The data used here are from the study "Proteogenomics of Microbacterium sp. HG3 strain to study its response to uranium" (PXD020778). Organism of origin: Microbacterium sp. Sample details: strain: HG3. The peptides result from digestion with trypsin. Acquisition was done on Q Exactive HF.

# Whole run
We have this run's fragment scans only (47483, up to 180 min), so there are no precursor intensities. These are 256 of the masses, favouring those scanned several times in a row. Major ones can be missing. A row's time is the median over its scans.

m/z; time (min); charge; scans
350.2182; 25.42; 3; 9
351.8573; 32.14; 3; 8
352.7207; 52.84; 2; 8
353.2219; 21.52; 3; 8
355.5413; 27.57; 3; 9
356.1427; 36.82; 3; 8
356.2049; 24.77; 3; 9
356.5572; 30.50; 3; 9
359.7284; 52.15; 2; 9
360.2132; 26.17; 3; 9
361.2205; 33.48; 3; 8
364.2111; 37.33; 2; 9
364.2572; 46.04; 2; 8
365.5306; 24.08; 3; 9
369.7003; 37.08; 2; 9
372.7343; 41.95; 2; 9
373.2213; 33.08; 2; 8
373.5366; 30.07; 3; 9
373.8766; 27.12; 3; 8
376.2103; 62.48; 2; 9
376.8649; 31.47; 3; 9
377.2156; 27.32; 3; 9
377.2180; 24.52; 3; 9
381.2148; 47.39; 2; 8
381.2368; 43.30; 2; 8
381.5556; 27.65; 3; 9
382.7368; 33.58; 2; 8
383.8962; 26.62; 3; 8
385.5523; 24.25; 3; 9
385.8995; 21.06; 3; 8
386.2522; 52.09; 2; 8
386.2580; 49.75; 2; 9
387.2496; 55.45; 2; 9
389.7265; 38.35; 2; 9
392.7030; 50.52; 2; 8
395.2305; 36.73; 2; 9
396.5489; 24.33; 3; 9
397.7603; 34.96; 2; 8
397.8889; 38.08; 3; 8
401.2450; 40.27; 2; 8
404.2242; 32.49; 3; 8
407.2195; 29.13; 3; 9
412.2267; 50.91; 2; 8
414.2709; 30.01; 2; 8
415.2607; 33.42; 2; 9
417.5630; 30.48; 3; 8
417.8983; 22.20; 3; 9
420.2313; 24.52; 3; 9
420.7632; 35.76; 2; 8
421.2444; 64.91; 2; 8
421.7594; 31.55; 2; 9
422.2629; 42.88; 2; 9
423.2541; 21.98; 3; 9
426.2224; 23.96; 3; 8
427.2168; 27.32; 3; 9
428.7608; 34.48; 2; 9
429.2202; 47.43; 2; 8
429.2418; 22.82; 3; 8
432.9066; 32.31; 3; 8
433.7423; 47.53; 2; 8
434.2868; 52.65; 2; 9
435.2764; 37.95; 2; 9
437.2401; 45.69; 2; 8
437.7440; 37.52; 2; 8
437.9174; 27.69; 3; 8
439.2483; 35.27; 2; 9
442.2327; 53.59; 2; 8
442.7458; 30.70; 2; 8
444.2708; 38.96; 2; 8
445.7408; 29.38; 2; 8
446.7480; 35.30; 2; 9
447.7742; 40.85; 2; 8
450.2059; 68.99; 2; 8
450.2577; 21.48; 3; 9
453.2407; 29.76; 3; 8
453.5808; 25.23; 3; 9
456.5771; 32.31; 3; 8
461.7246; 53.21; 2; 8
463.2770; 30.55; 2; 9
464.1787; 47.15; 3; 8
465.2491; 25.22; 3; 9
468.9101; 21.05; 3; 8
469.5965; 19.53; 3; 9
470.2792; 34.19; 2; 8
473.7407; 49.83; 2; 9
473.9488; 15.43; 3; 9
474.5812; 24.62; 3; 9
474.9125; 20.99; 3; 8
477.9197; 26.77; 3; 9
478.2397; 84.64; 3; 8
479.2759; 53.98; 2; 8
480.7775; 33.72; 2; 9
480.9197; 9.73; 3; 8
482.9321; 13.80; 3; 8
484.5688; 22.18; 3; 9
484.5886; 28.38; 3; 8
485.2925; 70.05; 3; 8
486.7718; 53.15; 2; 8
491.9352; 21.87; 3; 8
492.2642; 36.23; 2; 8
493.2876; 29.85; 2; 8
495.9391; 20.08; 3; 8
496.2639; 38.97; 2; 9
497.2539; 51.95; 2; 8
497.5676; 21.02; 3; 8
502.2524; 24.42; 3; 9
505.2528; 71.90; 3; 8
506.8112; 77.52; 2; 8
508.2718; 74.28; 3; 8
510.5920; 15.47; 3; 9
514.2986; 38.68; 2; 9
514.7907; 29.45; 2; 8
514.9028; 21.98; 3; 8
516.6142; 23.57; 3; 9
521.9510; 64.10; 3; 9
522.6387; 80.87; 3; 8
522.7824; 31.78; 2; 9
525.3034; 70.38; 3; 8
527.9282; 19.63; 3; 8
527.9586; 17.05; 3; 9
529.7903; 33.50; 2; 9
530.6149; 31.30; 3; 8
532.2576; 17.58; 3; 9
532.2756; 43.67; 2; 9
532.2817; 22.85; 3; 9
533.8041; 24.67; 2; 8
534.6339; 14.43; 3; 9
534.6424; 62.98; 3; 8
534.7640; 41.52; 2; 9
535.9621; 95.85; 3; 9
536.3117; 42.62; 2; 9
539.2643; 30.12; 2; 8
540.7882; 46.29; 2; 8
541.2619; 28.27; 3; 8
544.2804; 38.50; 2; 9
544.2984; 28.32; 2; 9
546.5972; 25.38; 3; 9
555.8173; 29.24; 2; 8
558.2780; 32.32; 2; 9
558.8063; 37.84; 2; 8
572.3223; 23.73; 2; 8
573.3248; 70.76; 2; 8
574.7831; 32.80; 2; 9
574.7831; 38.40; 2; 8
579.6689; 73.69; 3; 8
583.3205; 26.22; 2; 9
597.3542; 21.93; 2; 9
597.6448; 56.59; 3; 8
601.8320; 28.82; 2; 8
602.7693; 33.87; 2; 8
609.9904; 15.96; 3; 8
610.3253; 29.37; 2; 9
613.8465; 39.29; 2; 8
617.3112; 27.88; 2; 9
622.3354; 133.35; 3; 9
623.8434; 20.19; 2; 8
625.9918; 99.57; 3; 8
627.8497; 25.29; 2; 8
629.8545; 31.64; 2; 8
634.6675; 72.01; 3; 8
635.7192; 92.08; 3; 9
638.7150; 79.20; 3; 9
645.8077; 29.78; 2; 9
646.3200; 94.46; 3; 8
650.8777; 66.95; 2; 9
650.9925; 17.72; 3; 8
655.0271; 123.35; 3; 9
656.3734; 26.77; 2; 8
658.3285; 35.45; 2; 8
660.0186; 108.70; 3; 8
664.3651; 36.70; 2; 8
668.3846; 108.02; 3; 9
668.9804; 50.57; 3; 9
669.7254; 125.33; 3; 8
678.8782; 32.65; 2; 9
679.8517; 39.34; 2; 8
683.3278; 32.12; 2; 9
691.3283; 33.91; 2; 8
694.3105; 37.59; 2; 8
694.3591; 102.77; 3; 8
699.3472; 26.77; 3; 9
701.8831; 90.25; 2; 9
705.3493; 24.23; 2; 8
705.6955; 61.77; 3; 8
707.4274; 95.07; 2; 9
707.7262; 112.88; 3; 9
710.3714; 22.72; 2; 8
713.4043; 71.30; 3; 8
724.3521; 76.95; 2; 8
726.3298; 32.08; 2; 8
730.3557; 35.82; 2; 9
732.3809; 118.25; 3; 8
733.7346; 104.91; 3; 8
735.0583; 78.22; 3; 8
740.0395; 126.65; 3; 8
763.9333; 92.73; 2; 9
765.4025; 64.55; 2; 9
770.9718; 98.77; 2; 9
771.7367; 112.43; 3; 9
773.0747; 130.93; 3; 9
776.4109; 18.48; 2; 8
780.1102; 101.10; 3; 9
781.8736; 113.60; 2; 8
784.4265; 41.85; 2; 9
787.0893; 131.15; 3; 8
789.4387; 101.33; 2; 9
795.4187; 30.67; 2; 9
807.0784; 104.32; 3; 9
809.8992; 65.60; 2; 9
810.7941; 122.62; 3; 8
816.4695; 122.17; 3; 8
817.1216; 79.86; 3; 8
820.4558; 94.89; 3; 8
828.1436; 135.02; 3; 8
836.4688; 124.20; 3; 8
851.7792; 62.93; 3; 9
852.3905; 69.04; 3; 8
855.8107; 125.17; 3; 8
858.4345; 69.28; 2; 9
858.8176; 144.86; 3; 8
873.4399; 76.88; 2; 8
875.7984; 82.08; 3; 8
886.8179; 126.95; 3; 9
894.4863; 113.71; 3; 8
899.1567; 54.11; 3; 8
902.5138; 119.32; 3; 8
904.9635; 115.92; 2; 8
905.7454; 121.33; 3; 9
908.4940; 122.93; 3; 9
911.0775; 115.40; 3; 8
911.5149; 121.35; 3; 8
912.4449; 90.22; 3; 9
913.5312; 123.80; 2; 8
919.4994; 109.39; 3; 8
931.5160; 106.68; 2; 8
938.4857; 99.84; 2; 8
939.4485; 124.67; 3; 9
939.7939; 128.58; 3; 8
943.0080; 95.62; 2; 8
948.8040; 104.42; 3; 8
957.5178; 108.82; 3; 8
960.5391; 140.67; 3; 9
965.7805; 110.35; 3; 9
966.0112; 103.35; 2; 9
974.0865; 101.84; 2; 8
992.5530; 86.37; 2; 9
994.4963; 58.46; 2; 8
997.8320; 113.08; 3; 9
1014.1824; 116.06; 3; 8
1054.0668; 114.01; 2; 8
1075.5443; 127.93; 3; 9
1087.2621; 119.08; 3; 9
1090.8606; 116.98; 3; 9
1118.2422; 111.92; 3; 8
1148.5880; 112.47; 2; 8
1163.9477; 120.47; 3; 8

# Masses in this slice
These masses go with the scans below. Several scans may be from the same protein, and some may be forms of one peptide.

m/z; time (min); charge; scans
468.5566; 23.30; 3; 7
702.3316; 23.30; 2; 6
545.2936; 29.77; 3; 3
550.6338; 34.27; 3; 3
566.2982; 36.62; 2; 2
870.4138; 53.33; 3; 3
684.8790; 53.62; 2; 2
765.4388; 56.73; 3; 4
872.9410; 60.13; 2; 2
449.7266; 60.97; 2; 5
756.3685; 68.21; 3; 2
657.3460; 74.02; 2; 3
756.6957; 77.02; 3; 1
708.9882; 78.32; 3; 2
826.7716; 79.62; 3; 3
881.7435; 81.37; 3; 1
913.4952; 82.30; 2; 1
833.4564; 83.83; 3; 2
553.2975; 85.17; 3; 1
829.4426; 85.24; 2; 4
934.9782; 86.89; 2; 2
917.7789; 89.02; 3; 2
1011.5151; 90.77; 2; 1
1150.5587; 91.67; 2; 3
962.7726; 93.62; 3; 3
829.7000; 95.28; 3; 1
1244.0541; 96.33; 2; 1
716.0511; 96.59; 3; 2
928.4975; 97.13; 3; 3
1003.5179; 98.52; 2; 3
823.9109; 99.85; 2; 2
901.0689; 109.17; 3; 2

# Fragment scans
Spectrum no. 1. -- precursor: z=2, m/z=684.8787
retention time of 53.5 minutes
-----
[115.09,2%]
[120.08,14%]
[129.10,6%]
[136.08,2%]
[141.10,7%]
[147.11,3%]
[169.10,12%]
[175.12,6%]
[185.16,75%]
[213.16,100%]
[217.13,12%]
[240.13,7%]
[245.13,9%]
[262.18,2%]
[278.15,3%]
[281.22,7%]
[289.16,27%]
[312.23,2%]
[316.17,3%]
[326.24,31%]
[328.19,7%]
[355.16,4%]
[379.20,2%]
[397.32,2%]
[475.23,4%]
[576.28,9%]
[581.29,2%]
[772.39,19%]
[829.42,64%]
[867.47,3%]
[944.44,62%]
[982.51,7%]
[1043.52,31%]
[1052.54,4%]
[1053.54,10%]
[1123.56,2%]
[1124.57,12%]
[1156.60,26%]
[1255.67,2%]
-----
Labelled peaks: 175.12 is y1; 289.16 is y3; 475.23 is y5; 576.28 is y6; 772.39 is y8; 829.42 is y9; 944.44 is y10; 1043.52 is y11; 1156.60 is y12; 1255.67 is y13; 213.16 is b2; 326.24 is b3; 185.16 is a2; 312.23 is int VLV; 328.19 is int LVD
Match: IVLVDGPVTADGGR
Confidence: confident, 99%
Further peaks fit a co-eluting peptide: FPAADATLTTTMK (2+), giving 147.11 is y1; 245.13 is b2; 278.15 is y2; 316.17 is b3; 379.20 is y3; 1052.54 is y10; 1123.56 is y11

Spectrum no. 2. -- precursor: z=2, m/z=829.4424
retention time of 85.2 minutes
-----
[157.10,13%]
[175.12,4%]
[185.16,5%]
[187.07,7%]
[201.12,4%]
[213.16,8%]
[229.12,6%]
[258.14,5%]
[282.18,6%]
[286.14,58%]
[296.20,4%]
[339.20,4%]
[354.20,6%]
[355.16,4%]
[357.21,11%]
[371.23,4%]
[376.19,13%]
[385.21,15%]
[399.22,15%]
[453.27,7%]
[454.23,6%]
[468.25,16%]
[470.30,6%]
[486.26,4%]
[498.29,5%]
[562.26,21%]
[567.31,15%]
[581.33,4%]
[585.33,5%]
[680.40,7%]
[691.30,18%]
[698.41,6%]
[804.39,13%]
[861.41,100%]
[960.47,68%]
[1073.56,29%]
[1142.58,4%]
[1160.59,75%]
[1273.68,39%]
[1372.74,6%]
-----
Labelled peaks: 175.12 is y1; 376.19 is y4; 562.26 is y6; 691.30 is y7; 804.39 is y8; 861.41 is y9; 960.47 is y10; 1073.56 is y11; 1160.59 is y12; 1273.68 is y13; 1372.74 is y14; 157.10 is b2; 286.14 is b3; 385.21 is b4; 498.29 is b5; 585.33 is b6; 698.41 is b7; 1142.58 is y12-H2O; 567.31 is b6-H2O; 680.40 is b7-H2O; 258.14 is a3; 357.21 is a4; 470.30 is a5; 185.16 is int VL-CO; 187.07 is int GE; 201.12 is int LS; 213.16 is int VL; 229.12 is int EV; 399.22 is int GEVL
Match: VGEVLSLVGLEGEGGSR
Confidence: confident, 99%

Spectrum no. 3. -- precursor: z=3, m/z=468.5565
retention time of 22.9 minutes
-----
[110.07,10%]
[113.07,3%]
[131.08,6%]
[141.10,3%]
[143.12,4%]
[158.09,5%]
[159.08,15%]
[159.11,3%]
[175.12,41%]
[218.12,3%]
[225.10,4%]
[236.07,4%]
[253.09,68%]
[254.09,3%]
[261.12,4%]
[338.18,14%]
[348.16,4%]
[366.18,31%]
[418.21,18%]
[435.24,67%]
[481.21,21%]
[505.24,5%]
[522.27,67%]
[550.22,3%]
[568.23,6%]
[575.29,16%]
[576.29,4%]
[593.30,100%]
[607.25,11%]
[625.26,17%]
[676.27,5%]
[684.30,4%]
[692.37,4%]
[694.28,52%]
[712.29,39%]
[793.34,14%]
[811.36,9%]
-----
Labelled peaks: 175.12 is y1; 338.18 is y2; 435.24 is y3; 218.12 is y3^2; 522.27 is y4; 593.30 is y5; 692.37 is y6; 576.29 is y11^2; 253.09 is b2; 366.18 is b3; 481.21 is b4; 568.23 is b5; 625.26 is b6; 712.29 is b7; 811.36 is b8; 158.09 is y1-NH3; 418.21 is y3-NH3; 505.24 is y4-NH3; 575.29 is y5-H2O; 348.16 is b3-H2O; 550.22 is b5-H2O; 607.25 is b6-H2O; 694.28 is b7-H2O; 793.34 is b8-H2O; 225.10 is a2; 684.30 is a7; 131.08 is int AS-CO; 159.08 is int AS; 261.12 is int PY; 110.07 is imm. H
Match: DHLDSGSVASPYR
Confidence: confident, 99%
Source protein: a variant or close relative of Urocanate hydratase (hutU, A0A2T7W1M6, Microbacterium testaceum)

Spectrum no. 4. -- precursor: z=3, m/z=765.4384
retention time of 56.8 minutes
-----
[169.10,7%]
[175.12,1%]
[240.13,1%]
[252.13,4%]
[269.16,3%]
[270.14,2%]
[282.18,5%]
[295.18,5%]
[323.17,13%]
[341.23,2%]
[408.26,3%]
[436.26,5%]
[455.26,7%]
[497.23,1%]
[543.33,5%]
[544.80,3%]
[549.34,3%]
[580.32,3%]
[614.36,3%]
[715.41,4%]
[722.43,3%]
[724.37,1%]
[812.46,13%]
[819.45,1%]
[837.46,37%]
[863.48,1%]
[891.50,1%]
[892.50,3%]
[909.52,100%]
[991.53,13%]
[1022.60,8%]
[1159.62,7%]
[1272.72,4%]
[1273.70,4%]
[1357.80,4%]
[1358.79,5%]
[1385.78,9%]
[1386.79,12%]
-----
Labelled peaks: 175.12 is y1; 543.33 is y5; 614.36 is y6; 715.41 is y7; 812.46 is y8; 909.52 is y9; 455.26 is y9^2; 1022.60 is y10; 341.23 is b3; 722.43 is b8; 837.46 is b9; 991.53 is b11; 544.80 is b12^2; 1159.62 is b13; 580.32 is b13^2; 1385.78 is b15; 891.50 is y9-H2O; 819.45 is b9-H2O; 1357.80 is a15; 169.10 is int PA; 240.13 is int PAA; 252.13 is int PGP; 270.14 is int PTA; 282.18 is int PAL; 323.17 is int PGPA; 436.26 is int PGPAL; 497.23 is int PAAAAD; 549.34 is int PGPALL; 1358.79 is a15 isotope; 1386.79 is b15 isotope
Match: LARPAAAADPGPALLPPTAPAVTR
Confidence: confident, 99%

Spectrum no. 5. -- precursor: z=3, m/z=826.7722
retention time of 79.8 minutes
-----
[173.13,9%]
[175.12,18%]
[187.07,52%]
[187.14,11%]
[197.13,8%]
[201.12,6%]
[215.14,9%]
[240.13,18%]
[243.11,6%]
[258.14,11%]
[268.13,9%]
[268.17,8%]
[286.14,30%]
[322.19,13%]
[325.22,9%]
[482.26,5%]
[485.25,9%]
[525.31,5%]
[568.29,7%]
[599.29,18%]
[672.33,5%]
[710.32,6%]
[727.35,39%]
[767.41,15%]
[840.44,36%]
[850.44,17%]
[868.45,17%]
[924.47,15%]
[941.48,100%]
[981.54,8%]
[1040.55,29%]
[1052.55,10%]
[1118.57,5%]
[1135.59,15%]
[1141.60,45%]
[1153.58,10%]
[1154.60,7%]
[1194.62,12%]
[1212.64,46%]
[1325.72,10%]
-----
Labelled peaks: 175.12 is y1; 322.19 is y2; 485.25 is y3; 599.29 is y4; 727.35 is y5; 840.44 is y6; 941.48 is y7; 1040.55 is y8; 1141.60 is y9; 1212.64 is y10; 1325.72 is y11; 187.07 is b2; 286.14 is b3; 482.26 is b5; 1153.58 is b11; 710.32 is y5-NH3; 1194.62 is y10-H2O; 268.13 is b3-H2O; 568.29 is b11-H2O^2; 258.14 is a3; 173.13 is int TV-CO; 187.14 is int TL-CO; 197.13 is int VP; 201.12 is int TV; 215.14 is int TL; 243.11 is int NQ; 325.22 is int PVK; 525.31 is int PVKAE
Match: EGVPVKAENQTLATVTLQNYFR
Confidence: confident, 99%
Source protein: Protein translocase subunit SecA (secA, A0AAJ5V9M0, Microbacterium maritypicum)

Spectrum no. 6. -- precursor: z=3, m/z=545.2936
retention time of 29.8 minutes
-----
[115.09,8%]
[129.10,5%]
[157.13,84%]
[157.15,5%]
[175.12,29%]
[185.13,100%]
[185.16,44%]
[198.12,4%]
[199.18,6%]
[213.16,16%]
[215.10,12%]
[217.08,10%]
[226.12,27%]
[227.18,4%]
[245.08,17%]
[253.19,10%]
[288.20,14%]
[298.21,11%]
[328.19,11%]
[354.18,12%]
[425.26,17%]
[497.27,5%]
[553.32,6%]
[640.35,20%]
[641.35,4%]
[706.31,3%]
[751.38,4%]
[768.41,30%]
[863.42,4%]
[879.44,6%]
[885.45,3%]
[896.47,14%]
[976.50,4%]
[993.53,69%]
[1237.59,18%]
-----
Labelled peaks: 175.12 is y1; 288.20 is y2; 425.26 is y3; 553.32 is y4; 640.35 is y5; 768.41 is y6; 896.47 is y7; 993.53 is y8; 497.27 is y8^2; 1237.59 is y10; 185.13 is b2; 298.21 is b3; 641.35 is b6; 751.38 is y6-NH3; 879.44 is y7-NH3; 157.13 is a2; 185.16 is int IV-CO; 198.12 is int PQ-CO; 213.16 is int IV; 215.10 is int VD; 217.08 is int DE-CO; 226.12 is int PQ; 245.08 is int DE; 328.19 is int IVD; 354.18 is int PQQ
Match: IAIVDEPQQSQHLR
Confidence: confident, 99%
Source protein: AAA family ATPase (PWF71_12555, A0AAJ5VEP0, Microbacterium maritypicum)

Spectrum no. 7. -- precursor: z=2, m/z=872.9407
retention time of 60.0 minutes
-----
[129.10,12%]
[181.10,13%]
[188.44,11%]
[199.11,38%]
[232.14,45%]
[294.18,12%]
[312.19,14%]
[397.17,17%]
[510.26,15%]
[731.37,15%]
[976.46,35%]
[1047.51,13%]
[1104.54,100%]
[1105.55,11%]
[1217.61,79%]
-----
Labelled peaks: 232.14 is y2; 731.37 is y7; 976.46 is y10; 1047.51 is y11; 1104.54 is y12; 1217.61 is y13; 397.17 is b4-H2O; 510.26 is b5-H2O; 181.10 is int PT-H2O; 199.11 is int PT; 294.18 is int PTI-H2O; 312.19 is int PTI
Match: SEPTIIGASSAAVDVDGR
Confidence: probable, 90%

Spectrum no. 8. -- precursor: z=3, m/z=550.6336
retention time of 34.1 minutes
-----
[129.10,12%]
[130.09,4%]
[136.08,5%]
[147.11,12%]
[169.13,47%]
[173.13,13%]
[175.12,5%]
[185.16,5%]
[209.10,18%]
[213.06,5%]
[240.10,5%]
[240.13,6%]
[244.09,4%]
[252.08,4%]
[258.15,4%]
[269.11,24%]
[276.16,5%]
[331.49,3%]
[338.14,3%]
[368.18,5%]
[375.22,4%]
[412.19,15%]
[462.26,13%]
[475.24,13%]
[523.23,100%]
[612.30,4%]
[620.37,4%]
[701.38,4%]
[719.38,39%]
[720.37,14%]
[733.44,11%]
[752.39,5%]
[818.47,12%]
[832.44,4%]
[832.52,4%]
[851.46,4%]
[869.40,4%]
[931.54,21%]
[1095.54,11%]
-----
Labelled peaks: 147.11 is y1; 276.16 is y2; 375.22 is y3; 462.26 is y4; 818.47 is y8; 931.54 is y9; 209.10 is b2; 338.14 is b3; 523.23 is b5; 832.44 is b8; 752.39 is b15^2; 129.10 is y1-H2O; 130.09 is y1-NH3; 258.15 is y2-H2O; 701.38 is y7-H2O
Match: HAEGQPVLVGTVSVEK
Confidence: confident, 99%
Source protein: Protein translocase subunit SecA (secA, A0AAJ5V9M0, Microbacterium maritypicum)

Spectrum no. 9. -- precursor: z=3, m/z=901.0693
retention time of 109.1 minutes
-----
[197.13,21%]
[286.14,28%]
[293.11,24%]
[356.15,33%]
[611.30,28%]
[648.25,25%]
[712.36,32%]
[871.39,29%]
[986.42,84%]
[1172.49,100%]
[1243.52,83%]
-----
Labelled peaks: 871.39 is y7; 986.42 is y8; 1172.49 is y9; 1243.52 is y10; 286.14 is b3; 611.30 is b6; 712.36 is b7; 197.13 is int PV; 293.11 is int EY; 356.15 is int PEE; 648.25 is int PEEYE
Match: GLDPVETPEEYEVAWDETYEAMK
Confidence: probable, 90%
Source protein: Protein translocase subunit SecA (secA, A0AAJ5V9M0, Microbacterium maritypicum)

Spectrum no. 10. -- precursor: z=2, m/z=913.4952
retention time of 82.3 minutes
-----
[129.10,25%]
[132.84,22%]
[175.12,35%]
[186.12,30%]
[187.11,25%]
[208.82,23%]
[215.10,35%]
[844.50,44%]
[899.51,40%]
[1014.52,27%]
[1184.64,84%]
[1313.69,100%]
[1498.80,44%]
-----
Labelled peaks: 175.12 is y1; 899.51 is y7; 1014.52 is y8; 1184.64 is y10; 1313.69 is y11; 1498.80 is y13; 215.10 is b2; 187.11 is a2; 186.12 is int GK
Match: DVIGKEGLDHVFEVLR
Confidence: probable, 90%
Source protein: CarD family transcriptional regulator (NMQ05_13695, A0ACD4B3E5, Microbacterium maritypicum)

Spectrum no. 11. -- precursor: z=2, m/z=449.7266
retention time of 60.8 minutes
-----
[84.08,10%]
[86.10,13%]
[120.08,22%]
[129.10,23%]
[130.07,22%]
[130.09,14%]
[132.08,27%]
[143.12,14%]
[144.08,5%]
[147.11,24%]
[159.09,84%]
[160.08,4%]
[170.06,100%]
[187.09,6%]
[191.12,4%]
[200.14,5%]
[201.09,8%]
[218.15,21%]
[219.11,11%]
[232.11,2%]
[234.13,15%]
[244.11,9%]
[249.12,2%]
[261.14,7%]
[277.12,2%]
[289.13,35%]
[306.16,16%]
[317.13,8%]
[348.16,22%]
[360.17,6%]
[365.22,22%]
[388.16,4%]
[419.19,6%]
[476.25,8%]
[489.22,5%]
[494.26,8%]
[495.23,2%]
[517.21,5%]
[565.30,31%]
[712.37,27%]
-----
Labelled peaks: 147.11 is y1; 218.15 is y2; 365.22 is y3; 494.26 is y4; 565.30 is y5; 712.37 is y6; 129.10 is y1-H2O; 130.09 is y1-NH3; 200.14 is y2-H2O; 476.25 is y4-H2O; 306.16 is a2; 191.12 is int FA-CO; 201.09 is int AE; 219.11 is int FA; 249.12 is int EF-CO; 277.12 is int EF; 348.16 is int FAE; 419.19 is int AEFA; 495.23 is int FAEF; 84.08 is imm. K-NH3; 120.08 is imm. F; 159.09 is imm. W
Match: WFAEFAK
Confidence: confident, 99%
Source protein: Protein translocase subunit SecA (secA, A0AAJ5V9M0, Microbacterium maritypicum)

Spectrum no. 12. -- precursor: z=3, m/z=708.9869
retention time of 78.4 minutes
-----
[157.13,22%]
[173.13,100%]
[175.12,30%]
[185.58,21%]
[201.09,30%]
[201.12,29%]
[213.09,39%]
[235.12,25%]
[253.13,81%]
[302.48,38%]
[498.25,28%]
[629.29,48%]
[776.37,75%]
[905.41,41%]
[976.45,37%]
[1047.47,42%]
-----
Labelled peaks: 498.25 is y4; 629.29 is y5; 776.37 is y6; 905.41 is y7; 976.45 is y8; 1047.47 is y9; 201.12 is b2; 173.13 is a2; 201.09 is int AE
Match: LSGMTGTAETEAAEFMSTYK
Confidence: probable, 85%
Could also be: other (unlikely, 15%)
Source protein: a variant or close relative of Protein translocase subunit SecA (secA, A0AAJ5V9M0, Microbacterium maritypicum)

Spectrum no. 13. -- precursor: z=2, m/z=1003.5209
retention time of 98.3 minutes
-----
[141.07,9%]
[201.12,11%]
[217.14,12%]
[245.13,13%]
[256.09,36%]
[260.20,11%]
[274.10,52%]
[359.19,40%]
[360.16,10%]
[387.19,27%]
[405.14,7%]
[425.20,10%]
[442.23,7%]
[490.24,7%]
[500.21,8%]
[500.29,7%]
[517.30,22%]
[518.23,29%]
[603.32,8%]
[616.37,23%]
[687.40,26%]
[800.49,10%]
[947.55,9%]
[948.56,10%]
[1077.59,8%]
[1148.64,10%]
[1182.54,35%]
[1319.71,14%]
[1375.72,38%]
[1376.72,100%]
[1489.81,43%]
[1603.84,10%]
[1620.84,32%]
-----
Labelled peaks: 260.20 is y2; 517.30 is y4; 616.37 is y5; 687.40 is y6; 800.49 is y7; 947.55 is y8; 1375.72 is y13; 274.10 is b3; 387.19 is b4; 518.23 is b5; 141.07 is b2-H2O; 256.09 is b3-H2O; 359.19 is a4; 217.14 is int IM-CO; 245.13 is int IM; 360.16 is int DIM
Match: GTDIMLGGNAEFLAVQELK
Confidence: confident, 99%
Source protein: Protein translocase subunit SecA (secA, A0AAJ5V9M0, Microbacterium maritypicum)

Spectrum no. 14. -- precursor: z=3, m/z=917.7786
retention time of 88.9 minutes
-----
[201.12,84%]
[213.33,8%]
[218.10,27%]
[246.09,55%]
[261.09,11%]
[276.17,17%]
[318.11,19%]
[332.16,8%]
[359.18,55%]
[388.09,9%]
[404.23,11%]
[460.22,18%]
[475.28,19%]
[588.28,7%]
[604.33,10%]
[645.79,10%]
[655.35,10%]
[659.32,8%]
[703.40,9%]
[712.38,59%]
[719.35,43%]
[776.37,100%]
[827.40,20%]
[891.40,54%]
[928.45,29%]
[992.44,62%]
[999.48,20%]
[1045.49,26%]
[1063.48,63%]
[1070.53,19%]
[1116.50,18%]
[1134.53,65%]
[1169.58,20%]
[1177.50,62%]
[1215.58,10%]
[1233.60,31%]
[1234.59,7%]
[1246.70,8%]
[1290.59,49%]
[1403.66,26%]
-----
Labelled peaks: no ion series assigned
Match: unknown

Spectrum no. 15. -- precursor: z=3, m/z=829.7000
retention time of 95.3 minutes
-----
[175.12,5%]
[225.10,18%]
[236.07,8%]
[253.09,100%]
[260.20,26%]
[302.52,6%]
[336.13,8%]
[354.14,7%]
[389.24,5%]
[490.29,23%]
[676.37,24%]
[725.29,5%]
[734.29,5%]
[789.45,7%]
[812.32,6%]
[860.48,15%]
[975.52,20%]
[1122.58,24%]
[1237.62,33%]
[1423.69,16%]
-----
Labelled peaks: 260.20 is y2; 389.24 is y3; 490.29 is y4; 676.37 is y5; 789.45 is y6; 860.48 is y7; 975.52 is y8; 1122.58 is y9; 1237.62 is y10; 1423.69 is y11; 253.09 is b2; 354.14 is b3; 734.29 is b7; 336.13 is b3-H2O; 225.10 is a2
Match: DHTGEGHNESWDFDALWTELK
Confidence: confident, 99%
Source protein: Protein translocase subunit SecA (secA, A0AAJ5V9M0, Microbacterium maritypicum)

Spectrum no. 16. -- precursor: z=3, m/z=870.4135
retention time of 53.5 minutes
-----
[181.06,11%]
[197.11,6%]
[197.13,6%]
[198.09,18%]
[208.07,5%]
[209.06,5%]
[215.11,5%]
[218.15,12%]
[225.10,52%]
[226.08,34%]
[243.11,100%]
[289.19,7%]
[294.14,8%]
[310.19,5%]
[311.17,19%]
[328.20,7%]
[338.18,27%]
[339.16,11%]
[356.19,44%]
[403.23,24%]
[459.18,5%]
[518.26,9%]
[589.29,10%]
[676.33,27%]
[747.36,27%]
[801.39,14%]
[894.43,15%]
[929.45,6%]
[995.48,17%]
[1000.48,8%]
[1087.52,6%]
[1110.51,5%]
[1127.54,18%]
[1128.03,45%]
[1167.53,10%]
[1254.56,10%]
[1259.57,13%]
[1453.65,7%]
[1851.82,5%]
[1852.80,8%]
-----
Labelled peaks: 218.15 is y2; 289.19 is y3; 403.23 is y4; 518.26 is y5; 589.29 is y6; 676.33 is y7; 747.36 is y8; 894.43 is y9; 995.48 is y10; 1110.51 is y11; 1167.53 is y12; 1254.56 is y13; 1453.65 is y16; 243.11 is b2; 356.19 is b3; 225.10 is b2-H2O; 226.08 is b2-NH3; 338.18 is b3-H2O; 339.16 is b3-NH3; 215.11 is a2; 328.20 is a3; 197.13 is int PV
Match: QNIPVFERGDGAASGDTFASADNAAK
Confidence: confident, 99%

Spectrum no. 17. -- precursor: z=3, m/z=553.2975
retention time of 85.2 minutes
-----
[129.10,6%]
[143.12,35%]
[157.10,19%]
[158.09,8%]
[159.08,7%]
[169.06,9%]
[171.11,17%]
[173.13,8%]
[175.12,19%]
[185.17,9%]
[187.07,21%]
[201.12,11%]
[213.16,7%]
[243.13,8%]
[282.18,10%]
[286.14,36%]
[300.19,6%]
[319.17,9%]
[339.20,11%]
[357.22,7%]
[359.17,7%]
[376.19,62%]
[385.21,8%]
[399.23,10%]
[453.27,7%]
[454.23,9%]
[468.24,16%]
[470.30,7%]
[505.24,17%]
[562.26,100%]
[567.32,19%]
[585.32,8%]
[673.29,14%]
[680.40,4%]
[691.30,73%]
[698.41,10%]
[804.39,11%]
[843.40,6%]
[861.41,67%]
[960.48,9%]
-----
The same neutral mass as scan 2, in a different charge state and at about the same time. Shared peaks include that scan's b7, y1, y4, y6, y7, y8, y9 and y10.
Labelled peaks: 175.12 is y1; 319.17 is y3; 376.19 is y4; 505.24 is y5; 562.26 is y6; 691.30 is y7; 804.39 is y8; 861.41 is y9; 960.48 is y10; 157.10 is b2; 286.14 is b3; 385.21 is b4; 585.32 is b6; 698.41 is b7; 158.09 is y1-NH3; 359.17 is y4-NH3; 673.29 is y7-H2O; 843.40 is y9-H2O; 567.32 is b6-H2O; 680.40 is b7-H2O; 129.10 is a2; 357.22 is a4; 143.12 is int GL-CO; 159.08 is int GE-CO; 169.06 is int GE-H2O; 171.11 is int GL; 173.13 is int LS-CO; 185.17 is int VL-CO; 187.07 is int GE; 201.12 is int LS; 213.16 is int VL; 243.13 is int LE; 282.18 is int VLS-H2O; 300.19 is int VLS; 399.23 is int GEVL
Match: VGEVLSLVGLEGEGGSR
Confidence: confident, 99%

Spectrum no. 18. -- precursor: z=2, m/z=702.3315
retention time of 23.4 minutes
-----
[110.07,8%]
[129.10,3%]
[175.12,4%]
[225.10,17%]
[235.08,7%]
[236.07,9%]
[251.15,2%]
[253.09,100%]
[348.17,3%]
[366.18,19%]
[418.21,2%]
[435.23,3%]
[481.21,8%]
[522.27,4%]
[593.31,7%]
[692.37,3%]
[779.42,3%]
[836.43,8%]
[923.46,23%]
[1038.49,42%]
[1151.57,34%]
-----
The same neutral mass as scan 3, at another charge and at about the same time. Shared peaks include scan 3's b2, b3, b4, y1, y3, y4, y5 and y6.
Labelled peaks: 175.12 is y1; 435.23 is y3; 522.27 is y4; 593.31 is y5; 692.37 is y6; 779.42 is y7; 836.43 is y8; 923.46 is y9; 1038.49 is y10; 1151.57 is y11; 253.09 is b2; 366.18 is b3; 481.21 is b4; 418.21 is y3-NH3; 235.08 is b2-H2O; 348.17 is b3-H2O; 225.10 is a2; 251.15 is int HL; 110.07 is imm. H
Match: DHLDSGSVASPYR
Confidence: confident, 99%
Source protein: a variant or close relative of Urocanate hydratase (hutU, A0A2T7W1M6, Microbacterium testaceum)

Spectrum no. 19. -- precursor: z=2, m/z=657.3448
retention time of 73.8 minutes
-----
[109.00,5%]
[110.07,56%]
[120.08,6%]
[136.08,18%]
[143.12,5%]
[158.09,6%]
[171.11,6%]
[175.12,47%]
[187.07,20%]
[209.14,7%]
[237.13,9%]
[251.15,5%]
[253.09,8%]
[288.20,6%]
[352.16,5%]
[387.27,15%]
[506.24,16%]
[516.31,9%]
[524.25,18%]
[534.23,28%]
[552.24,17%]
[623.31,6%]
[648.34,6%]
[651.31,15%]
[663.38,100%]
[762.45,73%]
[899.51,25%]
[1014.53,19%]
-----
Relative to scan 10, this peptide measures about 512.30 Da lighter. Recurring here: that scan's y1, y7 and y8.
Labelled peaks: 175.12 is y1; 288.20 is y2; 387.27 is y3; 516.31 is y4; 663.38 is y5; 762.45 is y6; 899.51 is y7; 1014.53 is y8; 187.07 is b2; 552.24 is b5; 651.31 is b6; 158.09 is y1-NH3; 534.23 is b5-H2O; 524.25 is a5; 623.31 is a6; 648.34 is precursor-H2O^2; 143.12 is int GL-CO; 171.11 is int GL; 209.14 is int HV-CO; 237.13 is int HV; 253.09 is int DH; 352.16 is int DHV; 110.07 is imm. H; 120.08 is imm. F
Match: EGLDHVFEVLR
Confidence: confident, 99%
Source protein: CarD family transcriptional regulator (NMQ05_13695, A0ACD4B3E5, Microbacterium maritypicum)

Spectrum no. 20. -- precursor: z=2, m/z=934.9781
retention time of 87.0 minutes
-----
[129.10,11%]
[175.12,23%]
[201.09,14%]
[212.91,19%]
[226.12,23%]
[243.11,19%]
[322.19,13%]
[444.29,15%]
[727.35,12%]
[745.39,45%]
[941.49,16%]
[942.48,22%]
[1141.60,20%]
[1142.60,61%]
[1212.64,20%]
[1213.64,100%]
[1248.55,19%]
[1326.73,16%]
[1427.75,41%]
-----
Relative to scan 5, this peptide measures about 609.35 Da lighter. Recurring here: scan 5's y1, y2, y5, y7, y9 and y10.
Labelled peaks: 175.12 is y1; 322.19 is y2; 727.35 is y5; 941.49 is y7; 1141.60 is y9; 1212.64 is y10; 201.09 is b2; 1142.60 is b11
Match: AENQTLATVTLQNYFR
Confidence: probable, 90%
Source protein: Protein translocase subunit SecA (secA, A0AAJ5V9M0, Microbacterium maritypicum)

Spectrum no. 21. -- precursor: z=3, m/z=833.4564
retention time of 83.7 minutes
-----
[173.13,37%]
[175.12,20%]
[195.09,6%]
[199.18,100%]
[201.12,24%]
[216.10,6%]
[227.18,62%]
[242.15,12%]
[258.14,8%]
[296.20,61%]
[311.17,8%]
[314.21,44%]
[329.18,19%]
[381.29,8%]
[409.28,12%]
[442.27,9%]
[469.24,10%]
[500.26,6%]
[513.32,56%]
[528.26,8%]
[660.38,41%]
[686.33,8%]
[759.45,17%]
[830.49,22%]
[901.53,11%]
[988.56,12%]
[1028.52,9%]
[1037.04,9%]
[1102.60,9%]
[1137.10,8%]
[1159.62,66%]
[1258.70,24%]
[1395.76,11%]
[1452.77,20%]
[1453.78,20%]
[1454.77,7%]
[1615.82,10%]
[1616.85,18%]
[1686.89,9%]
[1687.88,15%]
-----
Labelled peaks: 175.12 is y1; 513.32 is y4; 660.38 is y5; 759.45 is y6; 830.49 is y7; 901.53 is y8; 988.56 is y9; 1102.60 is y10; 1159.62 is y11; 1258.70 is y12; 1395.76 is y13; 1452.77 is y14; 1615.82 is y15; 1686.89 is y16; 227.18 is b2; 314.21 is b3; 296.20 is b3-H2O; 409.28 is b4-H2O; 199.18 is a2; 173.13 is int LS-CO; 195.09 is int GH; 201.12 is int LS; 216.10 is int QS; 242.15 is int IQ; 258.14 is int SAV; 311.17 is int SIQ-H2O; 329.18 is int SIQ; 442.27 is int LSIQ; 1453.78 is y14 isotope
Match: ILSIQSAVAYGHVGNSAAVFPLQR
Confidence: confident, 99%
Source protein: pyridoxal kinase (pdxY, A0AAJ6ARE8, Microbacterium maritypicum)

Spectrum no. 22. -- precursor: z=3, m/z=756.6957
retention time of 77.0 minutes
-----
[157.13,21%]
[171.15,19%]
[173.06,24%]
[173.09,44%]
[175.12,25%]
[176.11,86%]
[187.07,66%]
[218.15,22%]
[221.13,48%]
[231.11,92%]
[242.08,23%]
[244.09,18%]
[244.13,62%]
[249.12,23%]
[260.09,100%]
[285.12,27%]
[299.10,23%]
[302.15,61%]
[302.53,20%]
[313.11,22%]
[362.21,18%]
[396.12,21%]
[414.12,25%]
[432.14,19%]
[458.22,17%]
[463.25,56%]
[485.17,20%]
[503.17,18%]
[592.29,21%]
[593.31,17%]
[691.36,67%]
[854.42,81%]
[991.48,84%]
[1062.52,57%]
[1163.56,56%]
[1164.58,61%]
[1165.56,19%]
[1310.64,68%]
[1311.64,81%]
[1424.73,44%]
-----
Labelled peaks: 218.15 is y2; 362.21 is y4; 463.25 is y5; 592.29 is y6; 691.36 is y7; 854.42 is y8; 991.48 is y9; 1062.52 is y10; 1163.56 is y11; 1310.64 is y12; 187.07 is b2; 244.09 is b3; 503.17 is b6; 173.09 is y4-NH3^2; 313.11 is b4-H2O; 485.17 is b6-H2O; 173.06 is int N(+0.98)G; 221.13 is int FT-CO; 231.11 is int FT-H2O; 242.08 is int N(+0.98)GS-H2O; 244.13 is int TAA; 249.12 is int FT; 260.09 is int N(+0.98)GS; 1164.58 is y11 isotope; 1311.64 is y12 isotope
Match: AN(+0.98)GSGDVTAALFTAHYVETGSAK
Confidence: probable, 95%
Source protein: pyridoxal kinase (pdxY, A0AAJ6ARE8, Microbacterium maritypicum)

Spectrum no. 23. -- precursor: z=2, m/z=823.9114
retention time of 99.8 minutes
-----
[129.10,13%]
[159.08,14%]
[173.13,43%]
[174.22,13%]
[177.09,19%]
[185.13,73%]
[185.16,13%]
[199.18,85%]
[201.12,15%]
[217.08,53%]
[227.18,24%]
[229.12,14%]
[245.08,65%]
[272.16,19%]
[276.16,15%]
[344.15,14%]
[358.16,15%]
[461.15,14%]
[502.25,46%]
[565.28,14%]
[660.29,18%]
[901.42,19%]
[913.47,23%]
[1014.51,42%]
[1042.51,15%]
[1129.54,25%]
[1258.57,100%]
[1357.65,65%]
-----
Labelled peaks: 177.09 is y2; 217.08 is b2; 461.15 is b4; 660.29 is b6; 901.42 is b9; 1014.51 is b10; 1129.54 is b11; 565.28 is b11^2; 1258.57 is b12; 1357.65 is b13; 159.08 is y2-H2O; 272.16 is y3-H2O; 185.13 is int AL; 199.18 is int LL-CO; 201.12 is int LD-CO; 227.18 is int LL; 229.12 is int LD; 245.08 is int DE; 344.15 is int DEV; 358.16 is int LDE
Match: TDEDKAGALLDEVLAS
Confidence: confident, 99%
Source protein: CarD family transcriptional regulator (NMQ05_13695, A0ACD4B3E5, Microbacterium maritypicum)

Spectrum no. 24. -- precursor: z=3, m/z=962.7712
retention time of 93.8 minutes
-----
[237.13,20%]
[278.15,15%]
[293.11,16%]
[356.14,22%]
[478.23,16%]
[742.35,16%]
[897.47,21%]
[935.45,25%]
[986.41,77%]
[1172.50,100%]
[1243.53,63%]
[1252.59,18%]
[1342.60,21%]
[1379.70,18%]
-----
Compared with scan 9, this peptide measures about 185.11 Da heavier. Recurring here: that scan's y8, y9 and y10. Shifted by that mass: scan 9's b7 to 897.47 (b9 here).
Labelled peaks: 278.15 is y2; 478.23 is y4; 742.35 is y6; 986.41 is y8; 1172.50 is y9; 1243.53 is y10; 1342.60 is y11; 897.47 is b9; 1252.59 is b12; 293.11 is int EY; 356.14 is int PEE
Match: GKGLDPVETPEEYEVAWDETYEAMK
Confidence: probable, 90%
Source protein: Protein translocase subunit SecA (secA, A0AAJ5V9M0, Microbacterium maritypicum)

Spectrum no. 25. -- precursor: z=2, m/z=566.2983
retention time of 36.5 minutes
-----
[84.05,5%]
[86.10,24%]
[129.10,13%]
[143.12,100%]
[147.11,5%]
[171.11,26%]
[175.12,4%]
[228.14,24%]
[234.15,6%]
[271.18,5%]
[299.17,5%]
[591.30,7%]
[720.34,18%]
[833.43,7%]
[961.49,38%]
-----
Labelled peaks: 147.11 is y1; 234.15 is y2; 591.30 is y5; 720.34 is y6; 833.43 is y7; 961.49 is y9; 171.11 is b2; 228.14 is b3; 299.17 is b4; 129.10 is y1-H2O; 143.12 is a2; 271.18 is a4; 84.05 is imm. E-H2O; 86.10 is imm. L/I
Match: AVGALEEDISK
Confidence: confident, 99%
Source protein: Protein translocase subunit SecA (secA, A0AAJ5V9M0, Microbacterium maritypicum)

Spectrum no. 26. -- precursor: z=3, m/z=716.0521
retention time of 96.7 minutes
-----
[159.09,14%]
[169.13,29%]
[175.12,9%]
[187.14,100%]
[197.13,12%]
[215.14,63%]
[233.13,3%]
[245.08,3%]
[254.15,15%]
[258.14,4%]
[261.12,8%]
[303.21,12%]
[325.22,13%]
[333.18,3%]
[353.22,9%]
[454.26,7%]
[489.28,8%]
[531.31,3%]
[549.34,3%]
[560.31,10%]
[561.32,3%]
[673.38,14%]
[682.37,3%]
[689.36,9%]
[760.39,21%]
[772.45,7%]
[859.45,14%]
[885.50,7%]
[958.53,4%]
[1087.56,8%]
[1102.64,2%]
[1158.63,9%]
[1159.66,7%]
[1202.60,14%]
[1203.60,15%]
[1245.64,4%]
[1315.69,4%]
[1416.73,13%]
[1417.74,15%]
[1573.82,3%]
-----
Labelled peaks: 303.21 is y2; 489.28 is y4; 560.31 is y5; 689.36 is y6; 760.39 is y7; 859.45 is y8; 958.53 is y9; 1087.56 is y10; 1202.60 is y11; 1315.69 is y12; 1416.73 is y13; 682.37 is y19^3; 215.14 is b2; 197.13 is b2-H2O; 187.14 is a2; 233.13 is int YP-CO; 245.08 is int DE; 254.15 is int PVG; 258.14 is int GVT; 261.12 is int YP; 353.22 is int PVGV; 454.26 is int PVGVT; 1203.60 is y11 isotope; 1417.74 is y13 isotope
Match: TLYPVGVTIDEVVAEAADRK
Confidence: confident, 99%
Source protein: Protein translocase subunit SecA (secA, A0AAJ5V9M0, Microbacterium maritypicum)

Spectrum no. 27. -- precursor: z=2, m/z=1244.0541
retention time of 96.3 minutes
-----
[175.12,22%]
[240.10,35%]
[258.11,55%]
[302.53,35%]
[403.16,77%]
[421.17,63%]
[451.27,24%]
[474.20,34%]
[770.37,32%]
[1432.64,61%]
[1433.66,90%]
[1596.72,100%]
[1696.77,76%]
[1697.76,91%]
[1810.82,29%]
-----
Labelled peaks: 175.12 is y1; 451.27 is y3; 770.37 is y6; 1432.64 is y12; 1696.77 is y14; 258.11 is b2; 421.17 is b3; 240.10 is b2-H2O; 403.16 is b3-H2O; 474.20 is b4-H2O; 1433.66 is y12 isotope; 1697.76 is y14 isotope
Match: EQYAADITYGTNNEFGFDYLR
Confidence: probable, 90%
Source protein: Protein translocase subunit SecA (secA, A0AAJ5V9M0, Microbacterium maritypicum)

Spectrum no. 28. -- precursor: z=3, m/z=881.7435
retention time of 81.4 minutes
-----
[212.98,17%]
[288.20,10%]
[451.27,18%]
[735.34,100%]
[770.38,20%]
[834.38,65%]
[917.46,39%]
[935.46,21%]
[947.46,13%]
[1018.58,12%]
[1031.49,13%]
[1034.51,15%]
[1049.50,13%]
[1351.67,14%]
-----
Labelled peaks: 288.20 is y2; 451.27 is y3; 770.38 is y6; 917.46 is y7; 834.38 is b7; 947.46 is b8
Match: REQYAADITYGTNNEFGFDYLR
Confidence: probable, 90%
Source protein: Protein translocase subunit SecA (secA, A0AAJ5V9M0, Microbacterium maritypicum)

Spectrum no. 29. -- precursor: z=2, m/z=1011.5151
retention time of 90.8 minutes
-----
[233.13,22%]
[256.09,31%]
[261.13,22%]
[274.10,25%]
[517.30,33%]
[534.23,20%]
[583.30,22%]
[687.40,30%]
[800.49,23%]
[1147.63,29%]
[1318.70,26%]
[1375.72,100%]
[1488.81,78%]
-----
Compared with scan 13, the neutral mass is about 15.99 Da heavier. Shared peaks include that scan's b3, y4, y6, y7 and y13. Shifted by that mass: scan 13's b5 to 534.23.
Labelled peaks: 517.30 is y4; 687.40 is y6; 800.49 is y7; 1147.63 is y10; 1318.70 is y12; 1375.72 is y13; 1488.81 is y14; 274.10 is b3; 534.23 is b5; 256.09 is b3-H2O; 233.13 is int IM(+15.99)-CO; 261.13 is int IM(+15.99)
Match: GTDIM(+15.99)LGGNAEFLAVQELK
Confidence: probable, 90%
Source protein: Protein translocase subunit SecA (secA, A0AAJ5V9M0, Microbacterium maritypicum)

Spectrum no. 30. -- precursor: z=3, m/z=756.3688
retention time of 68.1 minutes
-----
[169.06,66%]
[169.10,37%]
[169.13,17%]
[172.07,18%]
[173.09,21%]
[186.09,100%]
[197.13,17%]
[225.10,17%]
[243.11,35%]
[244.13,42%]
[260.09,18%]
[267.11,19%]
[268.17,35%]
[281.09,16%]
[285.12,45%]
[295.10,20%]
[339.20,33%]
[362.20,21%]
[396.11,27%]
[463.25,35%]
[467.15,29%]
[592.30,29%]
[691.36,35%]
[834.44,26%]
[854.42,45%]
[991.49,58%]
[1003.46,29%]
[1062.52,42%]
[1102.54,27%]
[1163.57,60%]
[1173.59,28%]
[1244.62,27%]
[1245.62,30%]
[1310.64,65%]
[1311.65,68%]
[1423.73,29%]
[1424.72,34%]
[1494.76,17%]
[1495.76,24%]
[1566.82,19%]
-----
Relative to scan 22, the neutral mass is about 0.98 Da lighter. The peaks in common include that scan's y5, y6, y7, y8, y9, y10, y11 and y12. Shifted by that mass: scan 22's b2 to 186.09, b3 to 243.11.
Labelled peaks: 362.20 is y4; 463.25 is y5; 592.30 is y6; 691.36 is y7; 854.42 is y8; 991.49 is y9; 1062.52 is y10; 1163.57 is y11; 1310.64 is y12; 1423.73 is y13; 1494.76 is y14; 186.09 is b2; 243.11 is b3; 173.09 is y4-NH3^2; 169.06 is b2-NH3; 225.10 is b3-H2O; 172.07 is int NG; 244.13 is int TAA; 260.09 is int SGD; 1311.65 is y12 isotope; 1424.72 is y13 isotope; 1495.76 is y14 isotope
Match: ANGSGDVTAALFTAHYVETGSAK
Confidence: confident, 99%
Source protein: pyridoxal kinase (pdxY, A0AAJ6ARE8, Microbacterium maritypicum)

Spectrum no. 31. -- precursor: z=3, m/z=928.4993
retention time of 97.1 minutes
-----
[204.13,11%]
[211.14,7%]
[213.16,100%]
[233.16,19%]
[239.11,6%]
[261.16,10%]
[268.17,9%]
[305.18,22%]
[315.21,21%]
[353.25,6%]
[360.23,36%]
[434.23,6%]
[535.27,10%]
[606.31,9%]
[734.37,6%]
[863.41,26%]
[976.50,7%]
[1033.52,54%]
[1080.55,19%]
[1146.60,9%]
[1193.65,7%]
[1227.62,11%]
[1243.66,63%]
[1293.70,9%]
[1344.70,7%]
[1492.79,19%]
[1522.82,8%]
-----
Labelled peaks: 204.13 is y2; 305.18 is y3; 434.23 is y4; 535.27 is y5; 606.31 is y6; 734.37 is y7; 863.41 is y8; 976.50 is y9; 1033.52 is y10; 1146.60 is y11; 1243.66 is y12; 1344.70 is y13; 213.16 is b2; 360.23 is b3; 1193.65 is b11; 1522.82 is b14-H2O; 211.14 is int PL; 233.16 is int LF-CO; 261.16 is int LF; 268.17 is int PLG
Match: VLFLNNAINHGVFTPLGIEQATETGK
Confidence: confident, 99%

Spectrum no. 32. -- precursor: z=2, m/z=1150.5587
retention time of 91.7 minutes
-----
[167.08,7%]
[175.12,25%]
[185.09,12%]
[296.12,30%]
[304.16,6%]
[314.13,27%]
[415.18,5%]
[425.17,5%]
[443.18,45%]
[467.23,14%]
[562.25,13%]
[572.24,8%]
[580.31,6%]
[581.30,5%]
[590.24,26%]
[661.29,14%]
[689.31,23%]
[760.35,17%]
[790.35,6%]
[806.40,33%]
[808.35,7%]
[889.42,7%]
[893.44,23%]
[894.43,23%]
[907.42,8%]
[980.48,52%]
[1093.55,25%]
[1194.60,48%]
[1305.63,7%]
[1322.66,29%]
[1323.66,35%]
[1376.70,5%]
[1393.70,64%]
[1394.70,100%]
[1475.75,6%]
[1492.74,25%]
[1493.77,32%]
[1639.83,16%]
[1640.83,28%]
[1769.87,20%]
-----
Labelled peaks: 175.12 is y1; 304.16 is y2; 467.23 is y3; 580.31 is y4; 806.40 is y6; 893.44 is y7; 980.48 is y8; 1093.55 is y9; 1194.60 is y10; 1322.66 is y11; 1393.70 is y12; 1492.74 is y13; 1639.83 is y14; 661.29 is b6; 808.35 is b7; 907.42 is b8; 1305.63 is y11-NH3; 1475.75 is y13-NH3; 790.35 is b7-H2O; 889.42 is b8-H2O; 167.08 is int PS-H2O; 185.09 is int PS; 296.12 is int PSE-H2O; 314.13 is int PSE; 443.18 is int PSEE; 590.24 is int PSEEF; 689.31 is int PSEEFV; 894.43 is y7 isotope; 1323.66 is y11 isotope; 1394.70 is y12 isotope; 1640.83 is y14 isotope
Match: FAPSEEFVAQTISSPELYER
Confidence: confident, 99%

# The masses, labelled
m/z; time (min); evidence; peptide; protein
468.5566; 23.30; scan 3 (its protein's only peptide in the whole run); DHLDSGSVASPYR; a variant or close relative of hutU (rests on one peptide)
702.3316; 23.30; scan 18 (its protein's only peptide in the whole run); DHLDSGSVASPYR; a variant or close relative of hutU (rests on one peptide)
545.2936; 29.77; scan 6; IAIVDEPQQSQHLR; AAA family ATPase (A0AAJ5VEP0)
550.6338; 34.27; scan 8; HAEGQPVLVGTVSVEK; secA
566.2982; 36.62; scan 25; AVGALEEDISK; secA
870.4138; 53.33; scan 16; QNIPVFERGDGAASGDTFASADNAAK; -
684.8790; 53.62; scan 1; IVLVDGPVTADGGR; -
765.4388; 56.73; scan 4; LARPAAAADPGPALLPPTAPAVTR; -
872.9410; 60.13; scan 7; SEPTIIGASSAAVDVDGR; -
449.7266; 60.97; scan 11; WFAEFAK; secA
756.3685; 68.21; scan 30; ANGSGDVTAALFTAHYVETGSAK; pdxY
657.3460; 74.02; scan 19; EGLDHVFEVLR; CarD family transcriptional regulator (A0ACD4B3E5)
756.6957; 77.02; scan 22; AN(+0.98)GSGDVTAALFTAHYVETGSAK; pdxY
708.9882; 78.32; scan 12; LSGMTGTAETEAAEFMSTYK; a variant or close relative of secA
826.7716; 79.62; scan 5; EGVPVKAENQTLATVTLQNYFR; secA
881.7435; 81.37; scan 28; REQYAADITYGTNNEFGFDYLR; secA
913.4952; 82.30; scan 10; DVIGKEGLDHVFEVLR; CarD family transcriptional regulator (A0ACD4B3E5)
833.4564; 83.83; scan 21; ILSIQSAVAYGHVGNSAAVFPLQR; pdxY
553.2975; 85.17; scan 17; VGEVLSLVGLEGEGGSR; -
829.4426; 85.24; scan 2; VGEVLSLVGLEGEGGSR; -
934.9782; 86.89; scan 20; AENQTLATVTLQNYFR; secA
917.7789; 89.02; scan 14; unknown; -
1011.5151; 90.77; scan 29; GTDIM(+15.99)LGGNAEFLAVQELK; secA
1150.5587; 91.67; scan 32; FAPSEEFVAQTISSPELYER; -
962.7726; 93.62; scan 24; GKGLDPVETPEEYEVAWDETYEAMK; secA
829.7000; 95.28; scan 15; DHTGEGHNESWDFDALWTELK; secA
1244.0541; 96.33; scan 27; EQYAADITYGTNNEFGFDYLR; secA
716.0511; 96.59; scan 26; TLYPVGVTIDEVVAEAADRK; secA
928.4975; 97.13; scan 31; VLFLNNAINHGVFTPLGIEQATETGK; -
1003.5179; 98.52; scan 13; GTDIMLGGNAEFLAVQELK; secA
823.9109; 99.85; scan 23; TDEDKAGALLDEVLAS; CarD family transcriptional regulator (A0ACD4B3E5)
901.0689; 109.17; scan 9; GLDPVETPEEYEVAWDETYEAMK; secA

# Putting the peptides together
- Scans 5, 8, 9, 11, 12, 13, 15, 20, 24, 25, 26, 27, 28 and 29: 13 peptides of Protein translocase subunit SecA (secA, A0AAJ5V9M0, Microbacterium maritypicum) or of its close relatives.
- Scans 10, 19 and 23: 3 peptides of CarD family transcriptional regulator (NMQ05_13695, A0ACD4B3E5, Microbacterium maritypicum). These scans cover residues 60-75 and 145-160 of its 160 residues.
- Scans 21, 22 and 30: 2 peptides of pyridoxal kinase (pdxY, A0AAJ6ARE8, Microbacterium maritypicum). These scans cover residues 3-26 and 214-236 of its 283 residues.